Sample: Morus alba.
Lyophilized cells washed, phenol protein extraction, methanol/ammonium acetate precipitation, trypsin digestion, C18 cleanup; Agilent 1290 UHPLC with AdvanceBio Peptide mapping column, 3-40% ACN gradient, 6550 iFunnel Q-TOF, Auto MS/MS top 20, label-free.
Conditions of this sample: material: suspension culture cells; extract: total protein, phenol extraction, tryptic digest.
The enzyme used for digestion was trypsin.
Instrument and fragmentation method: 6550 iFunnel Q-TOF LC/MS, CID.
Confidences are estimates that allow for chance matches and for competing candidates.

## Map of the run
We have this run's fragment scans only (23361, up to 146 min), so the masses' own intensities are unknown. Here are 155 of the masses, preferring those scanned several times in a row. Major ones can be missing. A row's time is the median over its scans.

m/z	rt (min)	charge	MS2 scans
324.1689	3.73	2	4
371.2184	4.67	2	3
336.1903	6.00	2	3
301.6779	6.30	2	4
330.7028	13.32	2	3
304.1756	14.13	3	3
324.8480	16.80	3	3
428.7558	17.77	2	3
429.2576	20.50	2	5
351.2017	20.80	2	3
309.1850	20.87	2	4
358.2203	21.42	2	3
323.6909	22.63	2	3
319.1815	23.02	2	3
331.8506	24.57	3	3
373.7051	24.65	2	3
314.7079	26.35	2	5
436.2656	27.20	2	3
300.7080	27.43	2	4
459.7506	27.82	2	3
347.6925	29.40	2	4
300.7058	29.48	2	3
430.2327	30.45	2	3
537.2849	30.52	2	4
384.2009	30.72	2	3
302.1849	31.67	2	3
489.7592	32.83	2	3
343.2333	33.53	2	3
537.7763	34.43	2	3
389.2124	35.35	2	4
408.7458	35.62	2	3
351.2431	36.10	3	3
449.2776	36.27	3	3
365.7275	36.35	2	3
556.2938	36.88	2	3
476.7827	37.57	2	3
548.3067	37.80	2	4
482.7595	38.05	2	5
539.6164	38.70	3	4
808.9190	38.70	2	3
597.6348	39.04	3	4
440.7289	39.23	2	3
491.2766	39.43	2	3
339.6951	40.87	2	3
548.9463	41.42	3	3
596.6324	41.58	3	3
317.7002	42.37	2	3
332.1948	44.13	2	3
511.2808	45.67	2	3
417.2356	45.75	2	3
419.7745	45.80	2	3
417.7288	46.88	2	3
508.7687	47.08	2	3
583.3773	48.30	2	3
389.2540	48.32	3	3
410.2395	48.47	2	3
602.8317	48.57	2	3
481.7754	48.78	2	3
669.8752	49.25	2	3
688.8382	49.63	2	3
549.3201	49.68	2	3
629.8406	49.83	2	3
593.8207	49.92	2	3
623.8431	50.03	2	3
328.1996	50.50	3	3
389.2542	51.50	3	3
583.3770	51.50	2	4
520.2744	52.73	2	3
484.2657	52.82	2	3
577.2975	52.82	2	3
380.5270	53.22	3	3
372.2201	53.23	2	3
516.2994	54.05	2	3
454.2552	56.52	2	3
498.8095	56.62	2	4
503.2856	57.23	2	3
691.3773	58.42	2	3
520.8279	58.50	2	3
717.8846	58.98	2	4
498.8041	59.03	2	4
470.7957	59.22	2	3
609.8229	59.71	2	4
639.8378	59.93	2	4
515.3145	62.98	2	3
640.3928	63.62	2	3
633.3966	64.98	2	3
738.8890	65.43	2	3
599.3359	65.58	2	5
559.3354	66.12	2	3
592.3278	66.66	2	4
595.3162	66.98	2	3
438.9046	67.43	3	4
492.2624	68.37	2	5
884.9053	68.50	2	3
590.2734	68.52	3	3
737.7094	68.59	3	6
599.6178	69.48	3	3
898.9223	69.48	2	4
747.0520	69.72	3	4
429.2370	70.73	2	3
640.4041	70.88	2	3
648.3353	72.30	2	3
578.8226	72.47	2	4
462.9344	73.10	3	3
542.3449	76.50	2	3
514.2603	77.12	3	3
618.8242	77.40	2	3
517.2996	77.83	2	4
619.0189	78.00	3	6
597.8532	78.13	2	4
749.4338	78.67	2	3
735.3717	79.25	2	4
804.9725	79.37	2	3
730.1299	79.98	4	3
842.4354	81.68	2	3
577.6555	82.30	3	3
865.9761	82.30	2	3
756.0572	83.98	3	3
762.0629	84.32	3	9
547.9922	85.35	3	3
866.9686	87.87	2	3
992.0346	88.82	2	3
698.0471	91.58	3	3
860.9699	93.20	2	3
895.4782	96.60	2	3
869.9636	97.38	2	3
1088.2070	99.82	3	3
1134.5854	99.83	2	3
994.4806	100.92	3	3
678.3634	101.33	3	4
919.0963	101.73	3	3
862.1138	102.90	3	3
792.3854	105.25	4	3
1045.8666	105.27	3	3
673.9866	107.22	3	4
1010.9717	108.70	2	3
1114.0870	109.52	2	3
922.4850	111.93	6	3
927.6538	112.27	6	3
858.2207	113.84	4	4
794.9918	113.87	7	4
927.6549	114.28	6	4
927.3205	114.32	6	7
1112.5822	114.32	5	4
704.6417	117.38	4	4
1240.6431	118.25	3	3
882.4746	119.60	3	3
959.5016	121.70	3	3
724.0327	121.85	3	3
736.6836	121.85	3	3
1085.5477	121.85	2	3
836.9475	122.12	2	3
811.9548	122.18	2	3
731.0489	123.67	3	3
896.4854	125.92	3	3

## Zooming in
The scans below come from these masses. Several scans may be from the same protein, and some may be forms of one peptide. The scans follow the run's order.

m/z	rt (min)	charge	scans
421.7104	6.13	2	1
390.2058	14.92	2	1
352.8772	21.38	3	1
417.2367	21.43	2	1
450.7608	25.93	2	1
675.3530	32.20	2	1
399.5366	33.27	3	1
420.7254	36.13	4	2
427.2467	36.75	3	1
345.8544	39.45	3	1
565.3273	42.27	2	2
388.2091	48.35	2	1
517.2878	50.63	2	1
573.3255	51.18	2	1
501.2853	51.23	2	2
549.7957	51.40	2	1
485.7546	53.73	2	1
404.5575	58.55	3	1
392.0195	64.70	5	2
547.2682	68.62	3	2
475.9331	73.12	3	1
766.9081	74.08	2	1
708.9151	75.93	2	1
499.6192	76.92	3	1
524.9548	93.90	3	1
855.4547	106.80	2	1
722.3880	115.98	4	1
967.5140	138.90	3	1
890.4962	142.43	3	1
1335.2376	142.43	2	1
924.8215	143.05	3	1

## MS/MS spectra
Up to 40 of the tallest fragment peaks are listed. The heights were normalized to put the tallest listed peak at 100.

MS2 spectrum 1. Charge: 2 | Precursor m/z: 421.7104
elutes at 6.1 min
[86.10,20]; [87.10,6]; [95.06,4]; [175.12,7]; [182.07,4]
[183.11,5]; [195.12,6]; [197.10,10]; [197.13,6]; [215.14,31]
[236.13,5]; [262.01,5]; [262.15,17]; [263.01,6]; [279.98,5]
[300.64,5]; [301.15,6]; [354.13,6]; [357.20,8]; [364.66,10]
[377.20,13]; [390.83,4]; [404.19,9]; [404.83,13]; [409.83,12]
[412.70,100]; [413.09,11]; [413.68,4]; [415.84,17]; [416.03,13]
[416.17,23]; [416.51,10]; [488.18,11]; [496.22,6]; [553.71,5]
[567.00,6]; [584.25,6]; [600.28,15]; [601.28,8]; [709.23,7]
Peptide call: unidentified

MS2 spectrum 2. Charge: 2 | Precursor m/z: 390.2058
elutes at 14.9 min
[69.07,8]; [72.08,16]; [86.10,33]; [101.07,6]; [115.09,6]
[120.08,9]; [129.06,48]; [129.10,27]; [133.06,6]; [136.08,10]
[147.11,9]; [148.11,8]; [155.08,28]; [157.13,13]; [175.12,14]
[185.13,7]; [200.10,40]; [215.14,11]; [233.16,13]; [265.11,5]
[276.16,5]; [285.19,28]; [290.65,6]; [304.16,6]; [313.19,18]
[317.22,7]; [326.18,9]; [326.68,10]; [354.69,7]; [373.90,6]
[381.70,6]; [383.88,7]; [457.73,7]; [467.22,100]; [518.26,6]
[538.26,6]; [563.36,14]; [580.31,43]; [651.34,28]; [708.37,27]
Peptide call: AGAIYER 99%
Source protein: argininosuccinate synthase (L484_002180, W9S1K2, Morus notabilis)
Annotated peaks: 467.22 y3, 129.06 b2, 580.31 y4, 200.10 b3, 86.10 imm(L/I), 285.19 a4, 651.34 y5, 708.37 y6, 313.19 b4, 175.12 y1, 157.13 internal-AI-CO, 136.08 imm(Y), 326.18 y5^2+, 185.13 internal-AI, 354.69 y6^2+, 290.65 y4^2+, 304.16 y2, 101.07 a2

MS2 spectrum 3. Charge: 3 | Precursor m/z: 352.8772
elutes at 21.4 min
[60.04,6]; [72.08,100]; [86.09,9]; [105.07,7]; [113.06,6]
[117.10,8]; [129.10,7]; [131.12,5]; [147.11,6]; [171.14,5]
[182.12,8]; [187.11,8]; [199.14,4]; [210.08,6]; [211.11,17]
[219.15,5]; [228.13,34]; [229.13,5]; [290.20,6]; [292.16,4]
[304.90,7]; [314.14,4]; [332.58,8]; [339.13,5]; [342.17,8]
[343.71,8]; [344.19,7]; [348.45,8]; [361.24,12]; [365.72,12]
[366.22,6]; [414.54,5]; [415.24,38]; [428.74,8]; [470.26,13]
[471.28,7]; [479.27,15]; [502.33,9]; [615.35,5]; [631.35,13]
Peptide call: VQVVGVDGKR 90%
Source protein: 11S seed storage protein (L484_010853, W9SME0, Morus notabilis)
Annotated peaks: 72.08 imm(V), 415.24 y8^2+, 228.13 b2, 211.11 b2-NH3, 479.27 y9^2+, 631.35 y6, 470.26 y9-H2O^2+

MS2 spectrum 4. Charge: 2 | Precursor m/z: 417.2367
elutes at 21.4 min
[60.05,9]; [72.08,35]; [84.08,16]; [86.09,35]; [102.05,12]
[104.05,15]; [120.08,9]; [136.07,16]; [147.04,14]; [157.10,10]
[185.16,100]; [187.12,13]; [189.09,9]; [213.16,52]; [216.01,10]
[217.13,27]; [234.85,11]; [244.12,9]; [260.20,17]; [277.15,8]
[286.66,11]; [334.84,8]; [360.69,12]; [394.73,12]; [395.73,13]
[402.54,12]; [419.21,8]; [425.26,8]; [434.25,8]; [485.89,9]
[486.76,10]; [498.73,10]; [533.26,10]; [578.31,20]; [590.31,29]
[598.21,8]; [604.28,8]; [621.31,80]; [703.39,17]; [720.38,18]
Peptide call: no peptide assigned

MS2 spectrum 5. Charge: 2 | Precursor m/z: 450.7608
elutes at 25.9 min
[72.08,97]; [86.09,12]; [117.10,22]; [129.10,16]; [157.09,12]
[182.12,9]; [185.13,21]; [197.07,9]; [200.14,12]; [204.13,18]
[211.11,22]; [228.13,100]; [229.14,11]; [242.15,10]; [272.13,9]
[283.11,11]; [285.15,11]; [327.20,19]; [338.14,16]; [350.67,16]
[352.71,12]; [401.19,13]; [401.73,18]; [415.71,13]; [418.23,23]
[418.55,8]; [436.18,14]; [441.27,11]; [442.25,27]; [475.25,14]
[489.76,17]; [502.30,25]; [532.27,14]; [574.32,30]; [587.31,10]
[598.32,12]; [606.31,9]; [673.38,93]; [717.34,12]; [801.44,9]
Peptide call: VQVVGVDGK 99%
Source protein: 11S seed storage protein (L484_010853, W9SME0, Morus notabilis)
Annotated peaks: 228.13 b2, 72.08 imm(V), 673.38 y7, 574.32 y6, 418.23 y4, 211.11 b2-NH3, 327.20 b3, 204.13 y2, 129.10 y1-H2O, 475.25 y5, 200.14 a2, 157.09 internal-VG, 801.44 y8

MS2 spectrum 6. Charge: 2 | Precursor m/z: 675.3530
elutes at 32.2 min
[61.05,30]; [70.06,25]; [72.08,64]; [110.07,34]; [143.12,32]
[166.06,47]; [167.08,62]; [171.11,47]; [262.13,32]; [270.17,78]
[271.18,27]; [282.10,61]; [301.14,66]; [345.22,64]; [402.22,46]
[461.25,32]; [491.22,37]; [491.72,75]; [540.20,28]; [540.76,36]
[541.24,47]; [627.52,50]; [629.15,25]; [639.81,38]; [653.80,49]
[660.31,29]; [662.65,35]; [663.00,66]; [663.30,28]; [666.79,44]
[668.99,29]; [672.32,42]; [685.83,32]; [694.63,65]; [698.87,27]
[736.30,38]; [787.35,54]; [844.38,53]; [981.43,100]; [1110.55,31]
Peptide call: AVVVHGDPDDLGR 90%
Source protein: superoxide dismutase (L484_010230, W9RSS6, Morus notabilis)
Annotated peaks: 981.43 y9, 72.08 imm(V), 345.22 y3, 787.35 y7, 844.38 y8, 171.11 b2, 672.32 y6, 639.81 y12^2+, 491.22 y9^2+, 540.76 y10^2+, 110.07 imm(H), 143.12 a2, 70.06 imm(P)

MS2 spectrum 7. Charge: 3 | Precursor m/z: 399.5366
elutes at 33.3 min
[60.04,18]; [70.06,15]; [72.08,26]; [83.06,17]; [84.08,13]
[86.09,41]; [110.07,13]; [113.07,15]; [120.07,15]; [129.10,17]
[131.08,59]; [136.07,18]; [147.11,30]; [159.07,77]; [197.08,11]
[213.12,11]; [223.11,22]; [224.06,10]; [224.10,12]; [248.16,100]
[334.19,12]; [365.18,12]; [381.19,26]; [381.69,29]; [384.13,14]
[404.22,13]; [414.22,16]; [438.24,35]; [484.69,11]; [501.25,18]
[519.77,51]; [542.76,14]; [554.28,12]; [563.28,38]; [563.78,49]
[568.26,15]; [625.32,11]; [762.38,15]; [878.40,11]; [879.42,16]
Peptide call: ASYIHYVDTK 99%
Source protein: Mitochondrial outer membrane protein porin 4 (L484_001184, W9T279, Morus notabilis)
Annotated peaks: 248.16 y2, 159.07 b2, 131.08 a2, 519.77 y8^2+, 563.78 y9^2+ isotope, 86.09 imm(L/I), 563.28 y9^2+, 438.24 y7^2+, 381.69 y6^2+, 72.08 imm(V), 762.38 y6, 554.28 b5-H2O, 625.32 y5

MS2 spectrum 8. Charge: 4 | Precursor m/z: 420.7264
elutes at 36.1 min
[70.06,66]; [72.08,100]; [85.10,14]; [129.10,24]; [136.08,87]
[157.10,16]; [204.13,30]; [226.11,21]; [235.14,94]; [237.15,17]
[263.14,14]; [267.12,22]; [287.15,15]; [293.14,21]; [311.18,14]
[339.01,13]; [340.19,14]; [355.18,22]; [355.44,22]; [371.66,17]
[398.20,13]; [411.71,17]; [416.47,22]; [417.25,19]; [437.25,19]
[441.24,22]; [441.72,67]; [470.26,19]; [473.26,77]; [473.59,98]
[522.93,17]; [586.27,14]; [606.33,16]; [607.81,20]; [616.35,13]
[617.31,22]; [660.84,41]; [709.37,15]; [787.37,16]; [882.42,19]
Peptide call: VYPPNKVPSLEHDGK 90%
Source protein: glutathione transferase (L484_005714, W9QWL1, Morus notabilis)
Annotated peaks: 72.08 imm(V), 235.14 a2, 136.08 imm(Y), 473.26 y13^3+, 441.72 y8^2+, 70.06 imm(P), 660.84 y12^2+, 204.13 y2, 416.47 p-NH3^4+, 293.14 y5^2+, 882.42 y8, 709.37 y13^2+, 263.14 b2

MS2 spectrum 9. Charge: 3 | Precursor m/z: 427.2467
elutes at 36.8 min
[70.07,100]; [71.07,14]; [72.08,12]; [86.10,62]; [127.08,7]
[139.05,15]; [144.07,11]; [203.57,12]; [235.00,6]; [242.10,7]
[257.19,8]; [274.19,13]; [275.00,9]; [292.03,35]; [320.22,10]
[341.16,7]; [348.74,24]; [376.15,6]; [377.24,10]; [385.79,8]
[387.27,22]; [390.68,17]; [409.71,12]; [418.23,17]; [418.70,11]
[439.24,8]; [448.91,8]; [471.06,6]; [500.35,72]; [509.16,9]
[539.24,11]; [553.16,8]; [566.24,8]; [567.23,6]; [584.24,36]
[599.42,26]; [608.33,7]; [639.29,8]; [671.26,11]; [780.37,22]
Peptide call: SHAGSSGPVIIVR 90%
Source protein: C2H2-type domain-containing protein (L484_022506, W9QUS4, Morus notabilis)
Annotated peaks: 70.07 imm(P), 500.35 y4, 86.10 imm(L/I), 584.24 b7, 599.42 y5, 348.74 y6^2+, 780.37 b9, 387.27 y3, 390.68 b9^2+, 71.07 imm(P) isotope, 274.19 y2, 72.08 imm(V), 566.24 b7-H2O, 341.16 b8^2+

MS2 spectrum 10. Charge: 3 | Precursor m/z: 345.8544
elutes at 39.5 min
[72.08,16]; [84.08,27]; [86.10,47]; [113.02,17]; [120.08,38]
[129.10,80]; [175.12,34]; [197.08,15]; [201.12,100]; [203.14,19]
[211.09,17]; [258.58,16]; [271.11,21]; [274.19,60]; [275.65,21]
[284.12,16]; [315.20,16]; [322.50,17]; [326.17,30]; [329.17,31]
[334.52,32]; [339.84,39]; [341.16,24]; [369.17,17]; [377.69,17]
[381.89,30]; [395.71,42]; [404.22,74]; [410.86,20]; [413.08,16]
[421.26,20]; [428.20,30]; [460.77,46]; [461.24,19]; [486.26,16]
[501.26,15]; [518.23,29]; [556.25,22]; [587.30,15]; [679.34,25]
Peptide call: DLKEEFVR 99%
Source protein: argininosuccinate synthase (L484_002180, W9S1K2, Morus notabilis)
Annotated peaks: 201.12 a2, 404.22 y6^2+, 274.19 y2, 86.10 imm(L/I), 460.77 y7^2+, 395.71 y6-NH3^2+, 339.84 p-H2O^3+, 120.08 imm(F), 175.12 y1, 679.34 y5, 421.26 y3, 72.08 imm(V), 486.26 b4

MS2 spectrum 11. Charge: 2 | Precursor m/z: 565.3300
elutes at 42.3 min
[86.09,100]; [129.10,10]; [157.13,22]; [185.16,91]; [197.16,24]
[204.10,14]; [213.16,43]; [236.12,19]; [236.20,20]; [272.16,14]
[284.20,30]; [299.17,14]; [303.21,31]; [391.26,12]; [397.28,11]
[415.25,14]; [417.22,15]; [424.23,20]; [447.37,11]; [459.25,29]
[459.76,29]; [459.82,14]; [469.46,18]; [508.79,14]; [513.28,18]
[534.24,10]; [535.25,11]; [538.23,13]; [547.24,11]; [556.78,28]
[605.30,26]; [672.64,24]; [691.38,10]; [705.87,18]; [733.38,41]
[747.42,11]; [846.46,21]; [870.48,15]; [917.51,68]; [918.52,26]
Peptide call: IVAISLDDRK 99%
Source protein: inorganic diphosphatase (L484_010420, W9QRG5, Morus notabilis)
Annotated peaks: 86.09 imm(L/I), 185.16 a2, 917.51 y8, 213.16 b2, 733.38 y6, 303.21 y2, 284.20 b3, 459.25 y8^2+, 846.46 y7, 508.79 y9^2+, 397.28 b4

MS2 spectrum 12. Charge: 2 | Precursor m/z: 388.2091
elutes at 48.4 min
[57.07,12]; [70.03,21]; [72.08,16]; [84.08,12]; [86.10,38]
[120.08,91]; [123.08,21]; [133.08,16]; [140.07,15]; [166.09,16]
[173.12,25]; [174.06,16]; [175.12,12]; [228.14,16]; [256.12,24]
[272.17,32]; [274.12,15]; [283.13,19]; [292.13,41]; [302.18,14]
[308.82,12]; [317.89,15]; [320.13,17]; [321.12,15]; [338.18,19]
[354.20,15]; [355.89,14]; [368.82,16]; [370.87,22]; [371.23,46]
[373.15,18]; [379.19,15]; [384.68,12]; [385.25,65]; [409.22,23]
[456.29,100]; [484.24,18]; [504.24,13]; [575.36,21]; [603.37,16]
Peptide call: N(deam)GFALPR 95%
Source protein: 11S seed storage protein (L484_010853, W9SME0, Morus notabilis)
Annotated peaks: 456.29 y4, 120.08 imm(F), 385.25 y3, 292.13 a3, 86.10 imm(L/I), 272.17 y2, 373.15 b4-H2O, 320.13 b3, 603.37 y5, 379.19 p-H2O^2+, 302.18 y5^2+, 504.24 b5, 175.12 y1

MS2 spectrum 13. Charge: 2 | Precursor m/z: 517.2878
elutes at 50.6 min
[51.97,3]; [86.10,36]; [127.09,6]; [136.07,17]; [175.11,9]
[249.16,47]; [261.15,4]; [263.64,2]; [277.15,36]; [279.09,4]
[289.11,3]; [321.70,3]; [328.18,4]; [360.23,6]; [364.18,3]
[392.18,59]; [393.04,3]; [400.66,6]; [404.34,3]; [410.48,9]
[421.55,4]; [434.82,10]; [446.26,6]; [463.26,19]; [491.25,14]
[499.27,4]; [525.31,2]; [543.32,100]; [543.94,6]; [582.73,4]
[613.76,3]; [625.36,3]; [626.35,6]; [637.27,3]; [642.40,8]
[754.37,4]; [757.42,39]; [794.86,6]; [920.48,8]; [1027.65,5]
Peptide call: LYDVPLSAR 98%
Source protein: Monothiol glutaredoxin-S15 (L484_005131, W9QF66, Morus notabilis)
Annotated peaks: 543.32 y5, 392.18 b3, 249.16 a2, 757.42 y7, 86.10 imm(L/I), 277.15 b2, 463.26 a4, 136.07 imm(Y), 491.25 b4, 920.48 y8, 642.40 y6, 625.36 y6-NH3, 321.70 y6^2+, 525.31 y5-H2O

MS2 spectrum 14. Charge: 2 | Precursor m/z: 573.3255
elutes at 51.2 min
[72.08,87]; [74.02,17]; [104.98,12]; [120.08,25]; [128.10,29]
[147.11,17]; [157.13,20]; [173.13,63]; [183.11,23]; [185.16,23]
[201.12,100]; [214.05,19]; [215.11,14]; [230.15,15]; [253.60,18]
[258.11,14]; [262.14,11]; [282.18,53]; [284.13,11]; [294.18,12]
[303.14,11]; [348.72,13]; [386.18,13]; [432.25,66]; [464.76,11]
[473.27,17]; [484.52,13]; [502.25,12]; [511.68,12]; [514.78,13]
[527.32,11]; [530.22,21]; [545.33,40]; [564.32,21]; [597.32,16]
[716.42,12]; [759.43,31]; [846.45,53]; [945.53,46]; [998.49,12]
Peptide call: VTVSDVLPSTK 99%
Source protein: Mitochondrial outer membrane protein porin 4 (L484_001184, W9T279, Morus notabilis)
Annotated peaks: 201.12 b2, 72.08 imm(V), 432.25 y4, 173.13 a2, 846.45 y8, 282.18 b3-H2O, 945.53 y9, 545.33 y5, 759.43 y7, 183.11 b2-H2O, 564.32 p-H2O^2+, 473.27 y9^2+, 230.15 y2-H2O, 502.25 b5, 464.76 y9-NH3^2+, 527.32 y5-H2O

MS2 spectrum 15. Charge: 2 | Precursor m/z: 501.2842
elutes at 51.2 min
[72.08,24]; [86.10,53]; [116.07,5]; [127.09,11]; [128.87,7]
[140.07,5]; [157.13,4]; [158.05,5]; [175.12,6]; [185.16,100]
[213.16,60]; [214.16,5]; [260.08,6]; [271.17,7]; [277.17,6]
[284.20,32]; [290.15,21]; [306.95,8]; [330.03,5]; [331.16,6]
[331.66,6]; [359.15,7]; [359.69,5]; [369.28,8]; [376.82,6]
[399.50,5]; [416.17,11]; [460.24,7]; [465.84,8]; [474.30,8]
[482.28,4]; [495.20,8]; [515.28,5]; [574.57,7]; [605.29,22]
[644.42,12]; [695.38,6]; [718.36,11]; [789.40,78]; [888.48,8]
Compared with scan 11, this peptide measures about 128.09 Da lighter. Recurring here: that scan's b2 and b3. Moved by the same mass: that scan's y2 to 175.12 (y1 here), y6 to 605.29 (y5 here), y7 to 718.36 (y6 here), y8 to 789.40 (y7 here).
Peptide call: IVAISLDDR 99%
Source protein: inorganic diphosphatase (L484_010420, W9QRG5, Morus notabilis)
Annotated peaks: 185.16 a2, 789.40 y7, 213.16 b2, 86.10 imm(L/I), 284.20 b3, 72.08 imm(V), 605.29 y5, 290.15 y2, 718.36 y6, 888.48 y8, 175.12 y1, 359.69 y6^2+

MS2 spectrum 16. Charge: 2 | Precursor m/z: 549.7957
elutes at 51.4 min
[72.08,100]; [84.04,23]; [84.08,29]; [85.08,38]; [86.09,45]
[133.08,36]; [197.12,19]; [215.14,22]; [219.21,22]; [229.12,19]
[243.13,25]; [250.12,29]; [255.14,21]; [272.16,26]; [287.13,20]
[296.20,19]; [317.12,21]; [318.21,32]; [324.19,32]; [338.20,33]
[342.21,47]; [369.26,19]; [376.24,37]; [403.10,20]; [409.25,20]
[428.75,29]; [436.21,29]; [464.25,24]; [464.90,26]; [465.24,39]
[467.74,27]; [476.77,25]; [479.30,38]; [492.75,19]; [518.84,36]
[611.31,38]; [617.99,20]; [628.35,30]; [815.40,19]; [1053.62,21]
Peptide call: no reliable match

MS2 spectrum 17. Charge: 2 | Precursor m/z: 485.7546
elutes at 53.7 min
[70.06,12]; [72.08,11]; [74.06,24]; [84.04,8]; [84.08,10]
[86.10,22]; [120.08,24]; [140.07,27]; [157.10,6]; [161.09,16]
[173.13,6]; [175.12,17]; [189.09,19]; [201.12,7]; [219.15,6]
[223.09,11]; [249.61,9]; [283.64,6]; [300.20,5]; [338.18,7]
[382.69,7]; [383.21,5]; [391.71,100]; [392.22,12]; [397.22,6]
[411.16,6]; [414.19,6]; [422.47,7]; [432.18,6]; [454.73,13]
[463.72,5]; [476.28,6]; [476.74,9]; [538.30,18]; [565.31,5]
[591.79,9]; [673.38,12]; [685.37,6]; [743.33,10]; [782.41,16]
Peptide call: TSPFSLYR 99%
Source protein: argininosuccinate synthase (L484_002180, W9S1K2, Morus notabilis)
Annotated peaks: 391.71 y6^2+, 120.08 imm(F), 74.06 a1, 86.10 imm(L/I), 189.09 b2, 538.30 y4, 175.12 y1, 782.41 y6, 161.09 a2, 70.06 imm(P), 476.74 p-H2O^2+, 201.12 internal-SL, 338.18 y2, 173.13 internal-SL-CO, 685.37 y5

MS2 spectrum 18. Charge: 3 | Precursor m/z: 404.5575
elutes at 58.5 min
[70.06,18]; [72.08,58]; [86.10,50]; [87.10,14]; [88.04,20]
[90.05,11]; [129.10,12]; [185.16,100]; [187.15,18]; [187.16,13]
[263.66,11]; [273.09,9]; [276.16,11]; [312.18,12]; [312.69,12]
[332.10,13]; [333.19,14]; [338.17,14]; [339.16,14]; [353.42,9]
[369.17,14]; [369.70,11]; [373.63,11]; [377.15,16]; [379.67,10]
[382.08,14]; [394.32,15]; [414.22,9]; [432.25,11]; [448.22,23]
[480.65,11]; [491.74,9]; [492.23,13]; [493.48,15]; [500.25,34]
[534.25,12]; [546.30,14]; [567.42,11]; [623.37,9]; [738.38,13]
Peptide call: VINFDPLHTR 95%
Source protein: Arginine/serine-rich-splicing factor RSP31 (L484_023468, W9S2E8, Morus notabilis)
Annotated peaks: 185.16 a2, 72.08 imm(V), 86.10 imm(L/I), 500.25 y8^2+, 88.04 imm(D), 70.06 imm(P), 377.15 internal-NFD, 738.38 y6, 276.16 y2, 263.66 y4^2+, 369.70 y6^2+, 491.74 y8-NH3^2+, 623.37 y5

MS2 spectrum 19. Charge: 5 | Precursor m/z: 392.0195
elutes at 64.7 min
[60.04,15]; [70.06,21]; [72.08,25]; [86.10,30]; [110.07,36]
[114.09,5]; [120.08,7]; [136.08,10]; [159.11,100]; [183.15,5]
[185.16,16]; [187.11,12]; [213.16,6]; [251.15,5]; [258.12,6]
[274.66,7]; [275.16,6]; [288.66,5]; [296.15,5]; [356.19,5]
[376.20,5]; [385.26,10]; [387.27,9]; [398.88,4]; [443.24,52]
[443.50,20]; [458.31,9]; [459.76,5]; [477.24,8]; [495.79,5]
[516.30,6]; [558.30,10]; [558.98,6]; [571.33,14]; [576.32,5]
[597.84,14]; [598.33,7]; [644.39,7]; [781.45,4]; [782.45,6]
Peptide call: SVPLHEVYLHHWALVR 99%
Source protein: Stress up-regulated Nod 19 protein (L484_011611, W9RZ49, Morus notabilis)
Annotated peaks: 159.11 a2, 110.07 imm(H), 86.10 imm(L/I), 72.08 imm(V), 70.06 imm(P), 185.16 internal-LV-CO, 60.04 a1, 597.84 y9^2+, 187.11 b2, 558.30 y13^3+, 136.08 imm(Y), 387.27 y3, 458.31 y4, 477.24 internal-PLHE, 644.39 y5, 516.30 y8^2+, 213.16 internal-LV, 258.12 internal-WA, 576.32 internal-PLHEV, 459.76 y7^2+, 251.15 internal-LH, 781.45 y6

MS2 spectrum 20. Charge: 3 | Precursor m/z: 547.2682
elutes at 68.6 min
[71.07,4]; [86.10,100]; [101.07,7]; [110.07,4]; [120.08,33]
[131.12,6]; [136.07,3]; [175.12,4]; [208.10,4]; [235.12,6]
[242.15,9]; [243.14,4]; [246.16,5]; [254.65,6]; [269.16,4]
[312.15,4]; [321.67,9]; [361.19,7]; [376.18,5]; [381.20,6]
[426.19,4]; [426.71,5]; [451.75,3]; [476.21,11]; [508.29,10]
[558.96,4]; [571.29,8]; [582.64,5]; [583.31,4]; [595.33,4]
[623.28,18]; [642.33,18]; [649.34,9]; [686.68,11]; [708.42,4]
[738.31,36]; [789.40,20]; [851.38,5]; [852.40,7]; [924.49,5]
Peptide call: RPPGYAFIDFDDAR 99%
Source protein: Serine/arginine-rich splicing factor 7 (L484_019856, W9SK82, Morus notabilis)
Annotated peaks: 86.10 imm(L/I), 738.31 y6, 120.08 imm(F), 789.40 b7, 642.33 b6, 623.28 y5, 476.21 y4, 321.67 b6^2+, 571.29 b5, 361.19 y3, 851.38 y7, 246.16 y2, 312.15 y5^2+, 175.12 y1, 426.19 y7^2+, 451.75 b8^2+, 136.07 imm(Y)

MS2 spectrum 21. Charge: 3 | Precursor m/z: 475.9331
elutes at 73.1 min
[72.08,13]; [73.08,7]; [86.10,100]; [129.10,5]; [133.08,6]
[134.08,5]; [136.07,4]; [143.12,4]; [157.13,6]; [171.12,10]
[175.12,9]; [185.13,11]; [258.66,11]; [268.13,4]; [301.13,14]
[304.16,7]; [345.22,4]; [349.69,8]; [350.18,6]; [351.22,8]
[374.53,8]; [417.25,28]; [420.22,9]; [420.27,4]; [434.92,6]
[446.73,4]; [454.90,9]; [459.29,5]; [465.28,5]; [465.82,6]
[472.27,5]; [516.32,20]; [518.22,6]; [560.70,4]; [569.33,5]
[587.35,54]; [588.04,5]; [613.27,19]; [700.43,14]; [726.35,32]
Peptide call: YHPTNLLAVIER 99%
Source protein: C2H2-type domain-containing protein (L484_022506, W9QUS4, Morus notabilis)
Annotated peaks: 86.10 imm(L/I), 587.35 y5, 726.35 b6, 417.25 y3, 516.32 y4, 613.27 b5, 301.13 b2, 700.43 y6, 72.08 imm(V), 185.13 internal-LA, 258.66 y4^2+, 175.12 y1, 420.22 b7^2+, 304.16 y2, 446.73 b8-H2O^2+

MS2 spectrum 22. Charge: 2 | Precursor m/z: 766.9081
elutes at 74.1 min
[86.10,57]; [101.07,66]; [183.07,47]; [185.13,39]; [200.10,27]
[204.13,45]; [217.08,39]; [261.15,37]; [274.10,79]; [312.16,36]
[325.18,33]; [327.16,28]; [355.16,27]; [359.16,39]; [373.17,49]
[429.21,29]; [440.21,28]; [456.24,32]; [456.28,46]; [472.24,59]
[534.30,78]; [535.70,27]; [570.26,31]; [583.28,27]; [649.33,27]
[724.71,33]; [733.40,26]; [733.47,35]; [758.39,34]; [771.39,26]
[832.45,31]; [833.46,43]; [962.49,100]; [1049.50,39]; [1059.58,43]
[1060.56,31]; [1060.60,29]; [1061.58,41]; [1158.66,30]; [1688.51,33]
Peptide call: IDTAAVEALDPYVR 90%
Source protein: C2H2-type domain-containing protein (L484_022506, W9QUS4, Morus notabilis)
Annotated peaks: 962.49 y8, 534.30 y4, 472.24 b5, 86.10 imm(L/I), 833.46 y7, 1061.58 y9, 312.16 b3-H2O, 758.39 p-NH3^2+, 649.33 y5, 771.39 b8

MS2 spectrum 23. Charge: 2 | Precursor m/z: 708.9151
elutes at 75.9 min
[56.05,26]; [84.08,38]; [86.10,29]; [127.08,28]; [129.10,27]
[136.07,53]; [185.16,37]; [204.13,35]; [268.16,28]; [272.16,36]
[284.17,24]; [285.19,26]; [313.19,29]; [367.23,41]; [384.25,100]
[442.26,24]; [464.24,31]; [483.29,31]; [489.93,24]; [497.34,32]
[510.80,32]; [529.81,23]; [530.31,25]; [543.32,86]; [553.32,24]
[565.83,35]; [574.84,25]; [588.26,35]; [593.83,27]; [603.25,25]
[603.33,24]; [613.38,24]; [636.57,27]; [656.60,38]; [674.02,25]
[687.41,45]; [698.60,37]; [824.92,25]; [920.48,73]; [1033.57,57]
Peptide call: VLK(carb)LYDVPLSAR 35%
Source protein: Monothiol glutaredoxin-S15 (L484_005131, W9QF66, Morus notabilis), if the peptide is right
Annotated peaks: 384.25 b3, 543.32 y5, 920.48 y8, 1033.57 y9, 136.07 imm(Y), 367.23 b3-NH3, 185.16 a2, 497.34 b4, 313.19 y6-NH3^2+, 86.10 imm(L/I), 593.83 y10-H2O^2+

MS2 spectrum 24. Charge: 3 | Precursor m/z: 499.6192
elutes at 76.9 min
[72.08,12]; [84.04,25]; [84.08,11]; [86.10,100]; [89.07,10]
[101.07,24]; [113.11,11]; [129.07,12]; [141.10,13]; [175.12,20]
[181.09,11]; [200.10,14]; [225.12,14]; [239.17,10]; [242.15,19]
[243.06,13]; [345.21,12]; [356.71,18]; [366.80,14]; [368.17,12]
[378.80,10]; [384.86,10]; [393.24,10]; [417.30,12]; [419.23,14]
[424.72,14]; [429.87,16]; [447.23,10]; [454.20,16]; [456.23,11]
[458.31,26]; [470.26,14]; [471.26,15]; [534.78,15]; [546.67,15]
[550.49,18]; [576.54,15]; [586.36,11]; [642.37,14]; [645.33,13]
Peptide call: IQLDIEQAQALVR 99%
Source protein: C2H2-type domain-containing protein (L484_022506, W9QUS4, Morus notabilis)
Annotated peaks: 86.10 imm(L/I), 458.31 y4, 84.04 imm(E-H2O), 101.07 imm(Q), 175.12 y1, 242.15 b2, 225.12 b2-NH3, 470.26 b4, 72.08 imm(V), 586.36 y5, 393.24 y7^2+

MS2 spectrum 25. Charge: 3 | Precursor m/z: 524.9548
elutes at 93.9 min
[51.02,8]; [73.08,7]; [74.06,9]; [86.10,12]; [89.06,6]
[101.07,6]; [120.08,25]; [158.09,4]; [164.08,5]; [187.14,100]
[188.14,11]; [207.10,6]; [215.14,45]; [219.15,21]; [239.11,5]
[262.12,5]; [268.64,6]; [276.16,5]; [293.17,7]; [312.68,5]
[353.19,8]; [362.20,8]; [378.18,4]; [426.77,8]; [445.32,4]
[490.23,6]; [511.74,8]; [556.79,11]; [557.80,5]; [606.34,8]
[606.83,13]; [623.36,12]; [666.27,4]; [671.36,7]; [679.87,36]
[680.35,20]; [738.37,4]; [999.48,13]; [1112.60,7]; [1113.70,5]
Compared with scan 18, the neutral mass is about 361.19 Da heavier. The peaks in common include that scan's y2, y5 and y6.
Peptide call: TLFVINFDPLHTR 99%
Source protein: Arginine/serine-rich-splicing factor RSP31 (L484_023468, W9S2E8, Morus notabilis)
Annotated peaks: 187.14 a2, 215.14 b2, 679.87 y11^2+, 120.08 imm(F), 999.48 y8, 623.36 y5, 86.10 imm(L/I), 556.79 y9^2+, 74.06 a1, 362.20 b3, 606.34 y10^2+, 1112.60 y9, 671.36 y11-NH3^2+, 490.23 internal-INFD, 276.16 y2, 262.12 internal-NF, 738.37 y6

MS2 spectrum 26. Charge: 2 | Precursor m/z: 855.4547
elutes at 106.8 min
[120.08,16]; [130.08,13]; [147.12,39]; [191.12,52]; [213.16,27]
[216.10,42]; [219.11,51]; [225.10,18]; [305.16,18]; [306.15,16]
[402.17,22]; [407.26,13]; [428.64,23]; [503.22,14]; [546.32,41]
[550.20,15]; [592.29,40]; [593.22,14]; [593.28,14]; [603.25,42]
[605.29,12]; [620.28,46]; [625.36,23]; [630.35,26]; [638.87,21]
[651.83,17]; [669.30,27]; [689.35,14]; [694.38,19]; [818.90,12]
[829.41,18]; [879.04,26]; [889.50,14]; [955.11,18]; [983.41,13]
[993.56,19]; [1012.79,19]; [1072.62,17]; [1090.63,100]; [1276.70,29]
Peptide call: AFSQWPTFPQIFIK 99%
Source protein: Monothiol glutaredoxin-S15 (L484_005131, W9QF66, Morus notabilis)
Annotated peaks: 1090.63 y9, 191.12 a2, 219.11 b2, 620.28 b5, 216.10 internal-SQ, 603.25 b5-NH3, 592.29 a5, 147.12 y1, 1276.70 y10, 630.35 y10-NH3^2+, 638.87 y10^2+, 993.56 y8, 694.38 y11-NH3^2+, 1072.62 y9-H2O, 306.15 b3, 407.26 y3, 130.08 y1-NH3

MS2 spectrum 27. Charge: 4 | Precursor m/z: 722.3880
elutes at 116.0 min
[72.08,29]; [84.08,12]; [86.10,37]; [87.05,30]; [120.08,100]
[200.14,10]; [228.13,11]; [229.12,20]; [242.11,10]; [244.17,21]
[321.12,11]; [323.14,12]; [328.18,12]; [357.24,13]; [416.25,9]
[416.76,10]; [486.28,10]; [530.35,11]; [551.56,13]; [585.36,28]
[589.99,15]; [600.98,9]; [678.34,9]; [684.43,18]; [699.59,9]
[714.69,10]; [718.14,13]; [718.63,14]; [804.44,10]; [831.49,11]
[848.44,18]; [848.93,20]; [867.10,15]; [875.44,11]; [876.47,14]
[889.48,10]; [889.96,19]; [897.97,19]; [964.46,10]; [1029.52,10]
Peptide call: K(carb)VSPWHDIPLHLGDGVFNFVVEIPK 25%; (carb)-KVSPWHDIPLHLGDGVFNFVVEIPK 10%
Source protein: inorganic diphosphatase (L484_010420, W9QRG5, Morus notabilis), if the peptide is right
Annotated peaks, assuming the first: 120.08 imm(F), 86.10 imm(L/I), 87.05 imm(N), 72.08 imm(V), 585.36 y5, 244.17 y2, 229.12 internal-DI, 897.97 b16^2+, 684.43 y6, 848.44 b15^2+, 718.14 p-NH3^4+, 357.24 y3, 228.13 b4^2+, 831.49 y7, 486.28 y4, 416.25 y7^2+

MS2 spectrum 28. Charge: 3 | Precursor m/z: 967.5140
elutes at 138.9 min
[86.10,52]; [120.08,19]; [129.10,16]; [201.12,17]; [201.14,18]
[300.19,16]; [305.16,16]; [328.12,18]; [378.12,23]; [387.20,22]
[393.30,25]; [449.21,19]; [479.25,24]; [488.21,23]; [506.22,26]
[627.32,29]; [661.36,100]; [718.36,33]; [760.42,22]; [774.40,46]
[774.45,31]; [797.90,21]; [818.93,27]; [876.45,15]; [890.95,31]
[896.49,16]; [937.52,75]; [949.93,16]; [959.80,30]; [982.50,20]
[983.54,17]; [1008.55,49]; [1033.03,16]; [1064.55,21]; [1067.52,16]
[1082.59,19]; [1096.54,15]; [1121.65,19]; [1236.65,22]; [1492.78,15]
Peptide call: KFDDGPFFLGQLSLVDIAYIPFIER 90%
Source protein: glutathione transferase (L484_005714, W9QWL1, Morus notabilis)
Annotated peaks: 661.36 y5, 937.52 y7, 86.10 imm(L/I), 1008.55 y8, 774.40 b14-H2O^2+, 718.36 b13-NH3^2+, 774.45 y6, 506.22 b4, 488.21 b4-H2O, 1236.65 y10, 982.50 b18^2+, 1121.65 y9, 1067.52 b9, 300.19 internal-SLV

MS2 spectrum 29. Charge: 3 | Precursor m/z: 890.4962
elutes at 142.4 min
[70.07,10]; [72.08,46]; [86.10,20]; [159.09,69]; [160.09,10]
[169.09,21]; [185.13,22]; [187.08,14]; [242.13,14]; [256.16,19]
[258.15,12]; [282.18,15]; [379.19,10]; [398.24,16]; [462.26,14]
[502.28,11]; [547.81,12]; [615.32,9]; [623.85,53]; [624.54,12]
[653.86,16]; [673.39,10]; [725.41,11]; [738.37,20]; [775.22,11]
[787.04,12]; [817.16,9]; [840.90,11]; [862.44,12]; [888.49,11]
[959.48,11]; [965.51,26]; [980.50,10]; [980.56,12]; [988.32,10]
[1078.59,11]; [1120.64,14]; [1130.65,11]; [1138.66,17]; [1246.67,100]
Peptide call: ALAAAGAEILVGTWVPALNIFESSLR 90%
Source protein: Enoyl-[acyl-carrier-protein] reductase [NADH], chloroplastic (L484_018412, W9QYC5, Morus notabilis)
Annotated peaks: 1246.67 y11, 159.09 imm(W), 623.85 y11^2+, 72.08 imm(V), 965.51 y8, 185.13 b2, 169.09 internal-PA, 738.37 y6, 86.10 imm(L/I), 256.16 b3, 1138.66 b13, 398.24 b5, 462.26 y4, 1120.64 b13-H2O, 980.56 b11, 1078.59 y9, 673.39 y12^2+, 70.07 imm(P), 160.09 imm(W) isotope, 615.32 y11-NH3^2+

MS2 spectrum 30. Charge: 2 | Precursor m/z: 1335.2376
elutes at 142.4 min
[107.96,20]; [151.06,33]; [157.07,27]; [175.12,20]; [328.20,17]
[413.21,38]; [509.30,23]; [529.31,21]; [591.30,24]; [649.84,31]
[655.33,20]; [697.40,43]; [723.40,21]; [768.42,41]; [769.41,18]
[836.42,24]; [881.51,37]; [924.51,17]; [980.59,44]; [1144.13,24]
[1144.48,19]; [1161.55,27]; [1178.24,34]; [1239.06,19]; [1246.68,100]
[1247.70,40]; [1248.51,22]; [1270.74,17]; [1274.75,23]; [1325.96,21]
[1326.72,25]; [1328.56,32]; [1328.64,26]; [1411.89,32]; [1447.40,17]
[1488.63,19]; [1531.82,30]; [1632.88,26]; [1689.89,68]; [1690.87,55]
Peptide call: ALAAAGAEILVGTWVPALNIFESSLR 90%
Source protein: Enoyl-[acyl-carrier-protein] reductase [NADH], chloroplastic (L484_018412, W9QYC5, Morus notabilis)
Annotated peaks: 1246.68 y11, 1689.89 y15, 980.59 b11, 768.42 b9, 881.51 b10, 1531.82 y13, 1632.88 y14, 1326.72 p-NH3^2+, 591.30 y5, 655.33 b8

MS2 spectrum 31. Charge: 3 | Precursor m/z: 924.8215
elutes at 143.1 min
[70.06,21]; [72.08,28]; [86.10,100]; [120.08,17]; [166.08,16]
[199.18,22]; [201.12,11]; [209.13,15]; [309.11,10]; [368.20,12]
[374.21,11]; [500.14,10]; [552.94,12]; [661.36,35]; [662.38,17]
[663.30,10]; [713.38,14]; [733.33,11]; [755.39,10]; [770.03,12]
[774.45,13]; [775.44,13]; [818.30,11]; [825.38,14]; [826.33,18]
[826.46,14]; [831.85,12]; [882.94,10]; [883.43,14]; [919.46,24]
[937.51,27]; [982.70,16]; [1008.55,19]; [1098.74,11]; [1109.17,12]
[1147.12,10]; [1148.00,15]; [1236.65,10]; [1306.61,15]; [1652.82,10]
Compared with scan 28, the neutral mass is about 128.08 Da lighter. Shared peaks include that scan's y5, y6, y7, y8 and y10.
Peptide call: FDDGPFFLGQLSLVDIAYIPFIER 90%
Source protein: glutathione transferase (L484_005714, W9QWL1, Morus notabilis)
Annotated peaks: 86.10 imm(L/I), 661.36 y5, 72.08 imm(V), 937.51 y7, 70.06 imm(P), 1008.55 y8, 826.33 b7, 120.08 imm(F), 1306.61 b12-H2O, 209.13 y3^2+, 774.45 y6, 201.12 internal-LS, 374.21 internal-YIP, 1236.65 y10

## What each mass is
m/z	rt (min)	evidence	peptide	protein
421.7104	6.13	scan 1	not assigned	-
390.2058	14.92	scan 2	AGAIYER	argininosuccinate synthase (W9S1K2)
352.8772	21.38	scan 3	VQVVGVDGKR	11S seed storage protein (W9SME0)
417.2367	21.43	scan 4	not assigned	-
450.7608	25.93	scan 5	VQVVGVDGK	11S seed storage protein (W9SME0)
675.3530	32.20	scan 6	AVVVHGDPDDLGR	superoxide dismutase (W9RSS6)
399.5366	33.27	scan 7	ASYIHYVDTK	Mitochondrial outer membrane protein porin 4 (W9T279)
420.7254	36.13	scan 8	VYPPNKVPSLEHDGK	glutathione transferase (W9QWL1)
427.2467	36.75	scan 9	SHAGSSGPVIIVR	C2H2-type domain-containing protein (W9QUS4)
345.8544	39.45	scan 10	DLKEEFVR	argininosuccinate synthase (W9S1K2)
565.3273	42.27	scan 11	IVAISLDDRK	inorganic diphosphatase (W9QRG5)
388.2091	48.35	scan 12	N(deam)GFALPR	11S seed storage protein (W9SME0)
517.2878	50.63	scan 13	LYDVPLSAR	Monothiol glutaredoxin-S15 (W9QF66)
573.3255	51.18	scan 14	VTVSDVLPSTK	Mitochondrial outer membrane protein porin 4 (W9T279)
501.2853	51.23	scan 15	IVAISLDDR	inorganic diphosphatase (W9QRG5)
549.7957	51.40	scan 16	not assigned	-
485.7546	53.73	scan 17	TSPFSLYR	argininosuccinate synthase (W9S1K2)
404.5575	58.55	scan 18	VINFDPLHTR	Arginine/serine-rich-splicing factor RSP31 (W9S2E8)
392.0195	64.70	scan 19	SVPLHEVYLHHWALVR	Stress up-regulated Nod 19 protein (W9RZ49)
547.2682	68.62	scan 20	RPPGYAFIDFDDAR	Serine/arginine-rich splicing factor 7 (W9SK82)
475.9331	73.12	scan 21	YHPTNLLAVIER	C2H2-type domain-containing protein (W9QUS4)
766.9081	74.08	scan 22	IDTAAVEALDPYVR	C2H2-type domain-containing protein (W9QUS4)
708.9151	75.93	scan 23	VLK(carb)LYDVPLSAR (only a guess)	Monothiol glutaredoxin-S15 (W9QF66), if the peptide is right
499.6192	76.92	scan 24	IQLDIEQAQALVR	C2H2-type domain-containing protein (W9QUS4)
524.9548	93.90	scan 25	TLFVINFDPLHTR	Arginine/serine-rich-splicing factor RSP31 (W9S2E8)
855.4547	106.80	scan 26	AFSQWPTFPQIFIK	Monothiol glutaredoxin-S15 (W9QF66)
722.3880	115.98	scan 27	K(carb)VSPWHDIPLHLGDGVFNFVVEIPK (only a guess)	inorganic diphosphatase (W9QRG5), if the peptide is right
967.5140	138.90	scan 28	KFDDGPFFLGQLSLVDIAYIPFIER	glutathione transferase (W9QWL1)
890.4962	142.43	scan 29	ALAAAGAEILVGTWVPALNIFESSLR	Enoyl-[acyl-carrier-protein] reductase [NADH], chloroplastic (W9QYC5)
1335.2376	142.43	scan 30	ALAAAGAEILVGTWVPALNIFESSLR	Enoyl-[acyl-carrier-protein] reductase [NADH], chloroplastic (W9QYC5)
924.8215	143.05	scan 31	FDDGPFFLGQLSLVDIAYIPFIER	glutathione transferase (W9QWL1)

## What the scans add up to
- Scans 2, 10 and 17: 3 peptides of argininosuccinate synthase (L484_002180, W9S1K2, Morus notabilis). These scans cover residues 82-89, 98-104 and 366-373 of its 925 residues.
- Scans 3, 5 and 12: 3 peptides of 11S seed storage protein (L484_010853, W9SME0, Morus notabilis). These scans cover residues 47-53 and 258-267 of its 356 residues.
- Scans 7 and 14: 2 peptides of Mitochondrial outer membrane protein porin 4 (L484_001184, W9T279, Morus notabilis). These scans cover residues 153-163 and 256-265 of its 348 residues.
- Scans 8, 28 and 31: 3 peptides of glutathione transferase (L484_005714, W9QWL1, Morus notabilis). These scans cover residues 74-88 and 170-194 of its 418 residues.
- Scans 9, 21, 22 and 24: 4 peptides of C2H2-type domain-containing protein (L484_022506, W9QUS4, Morus notabilis). These scans cover residues 258-269, 351-363, 388-400 and 487-500 of its 746 residues.
- Scans 11 and 15: 2 peptides of inorganic diphosphatase (L484_010420, W9QRG5, Morus notabilis). These scans cover residues 206-215 of its 297 residues. Scan 27 may belong here too.
- Scans 13 and 26: 2 peptides of Monothiol glutaredoxin-S15 (L484_005131, W9QF66, Morus notabilis). These scans cover residues 100-108 and 122-135 of its 201 residues. Scan 23 may belong here too.
- Scans 18 and 25: 2 peptides of Arginine/serine-rich-splicing factor RSP31 (L484_023468, W9S2E8, Morus notabilis). These scans cover residues 92-104 of its 262 residues.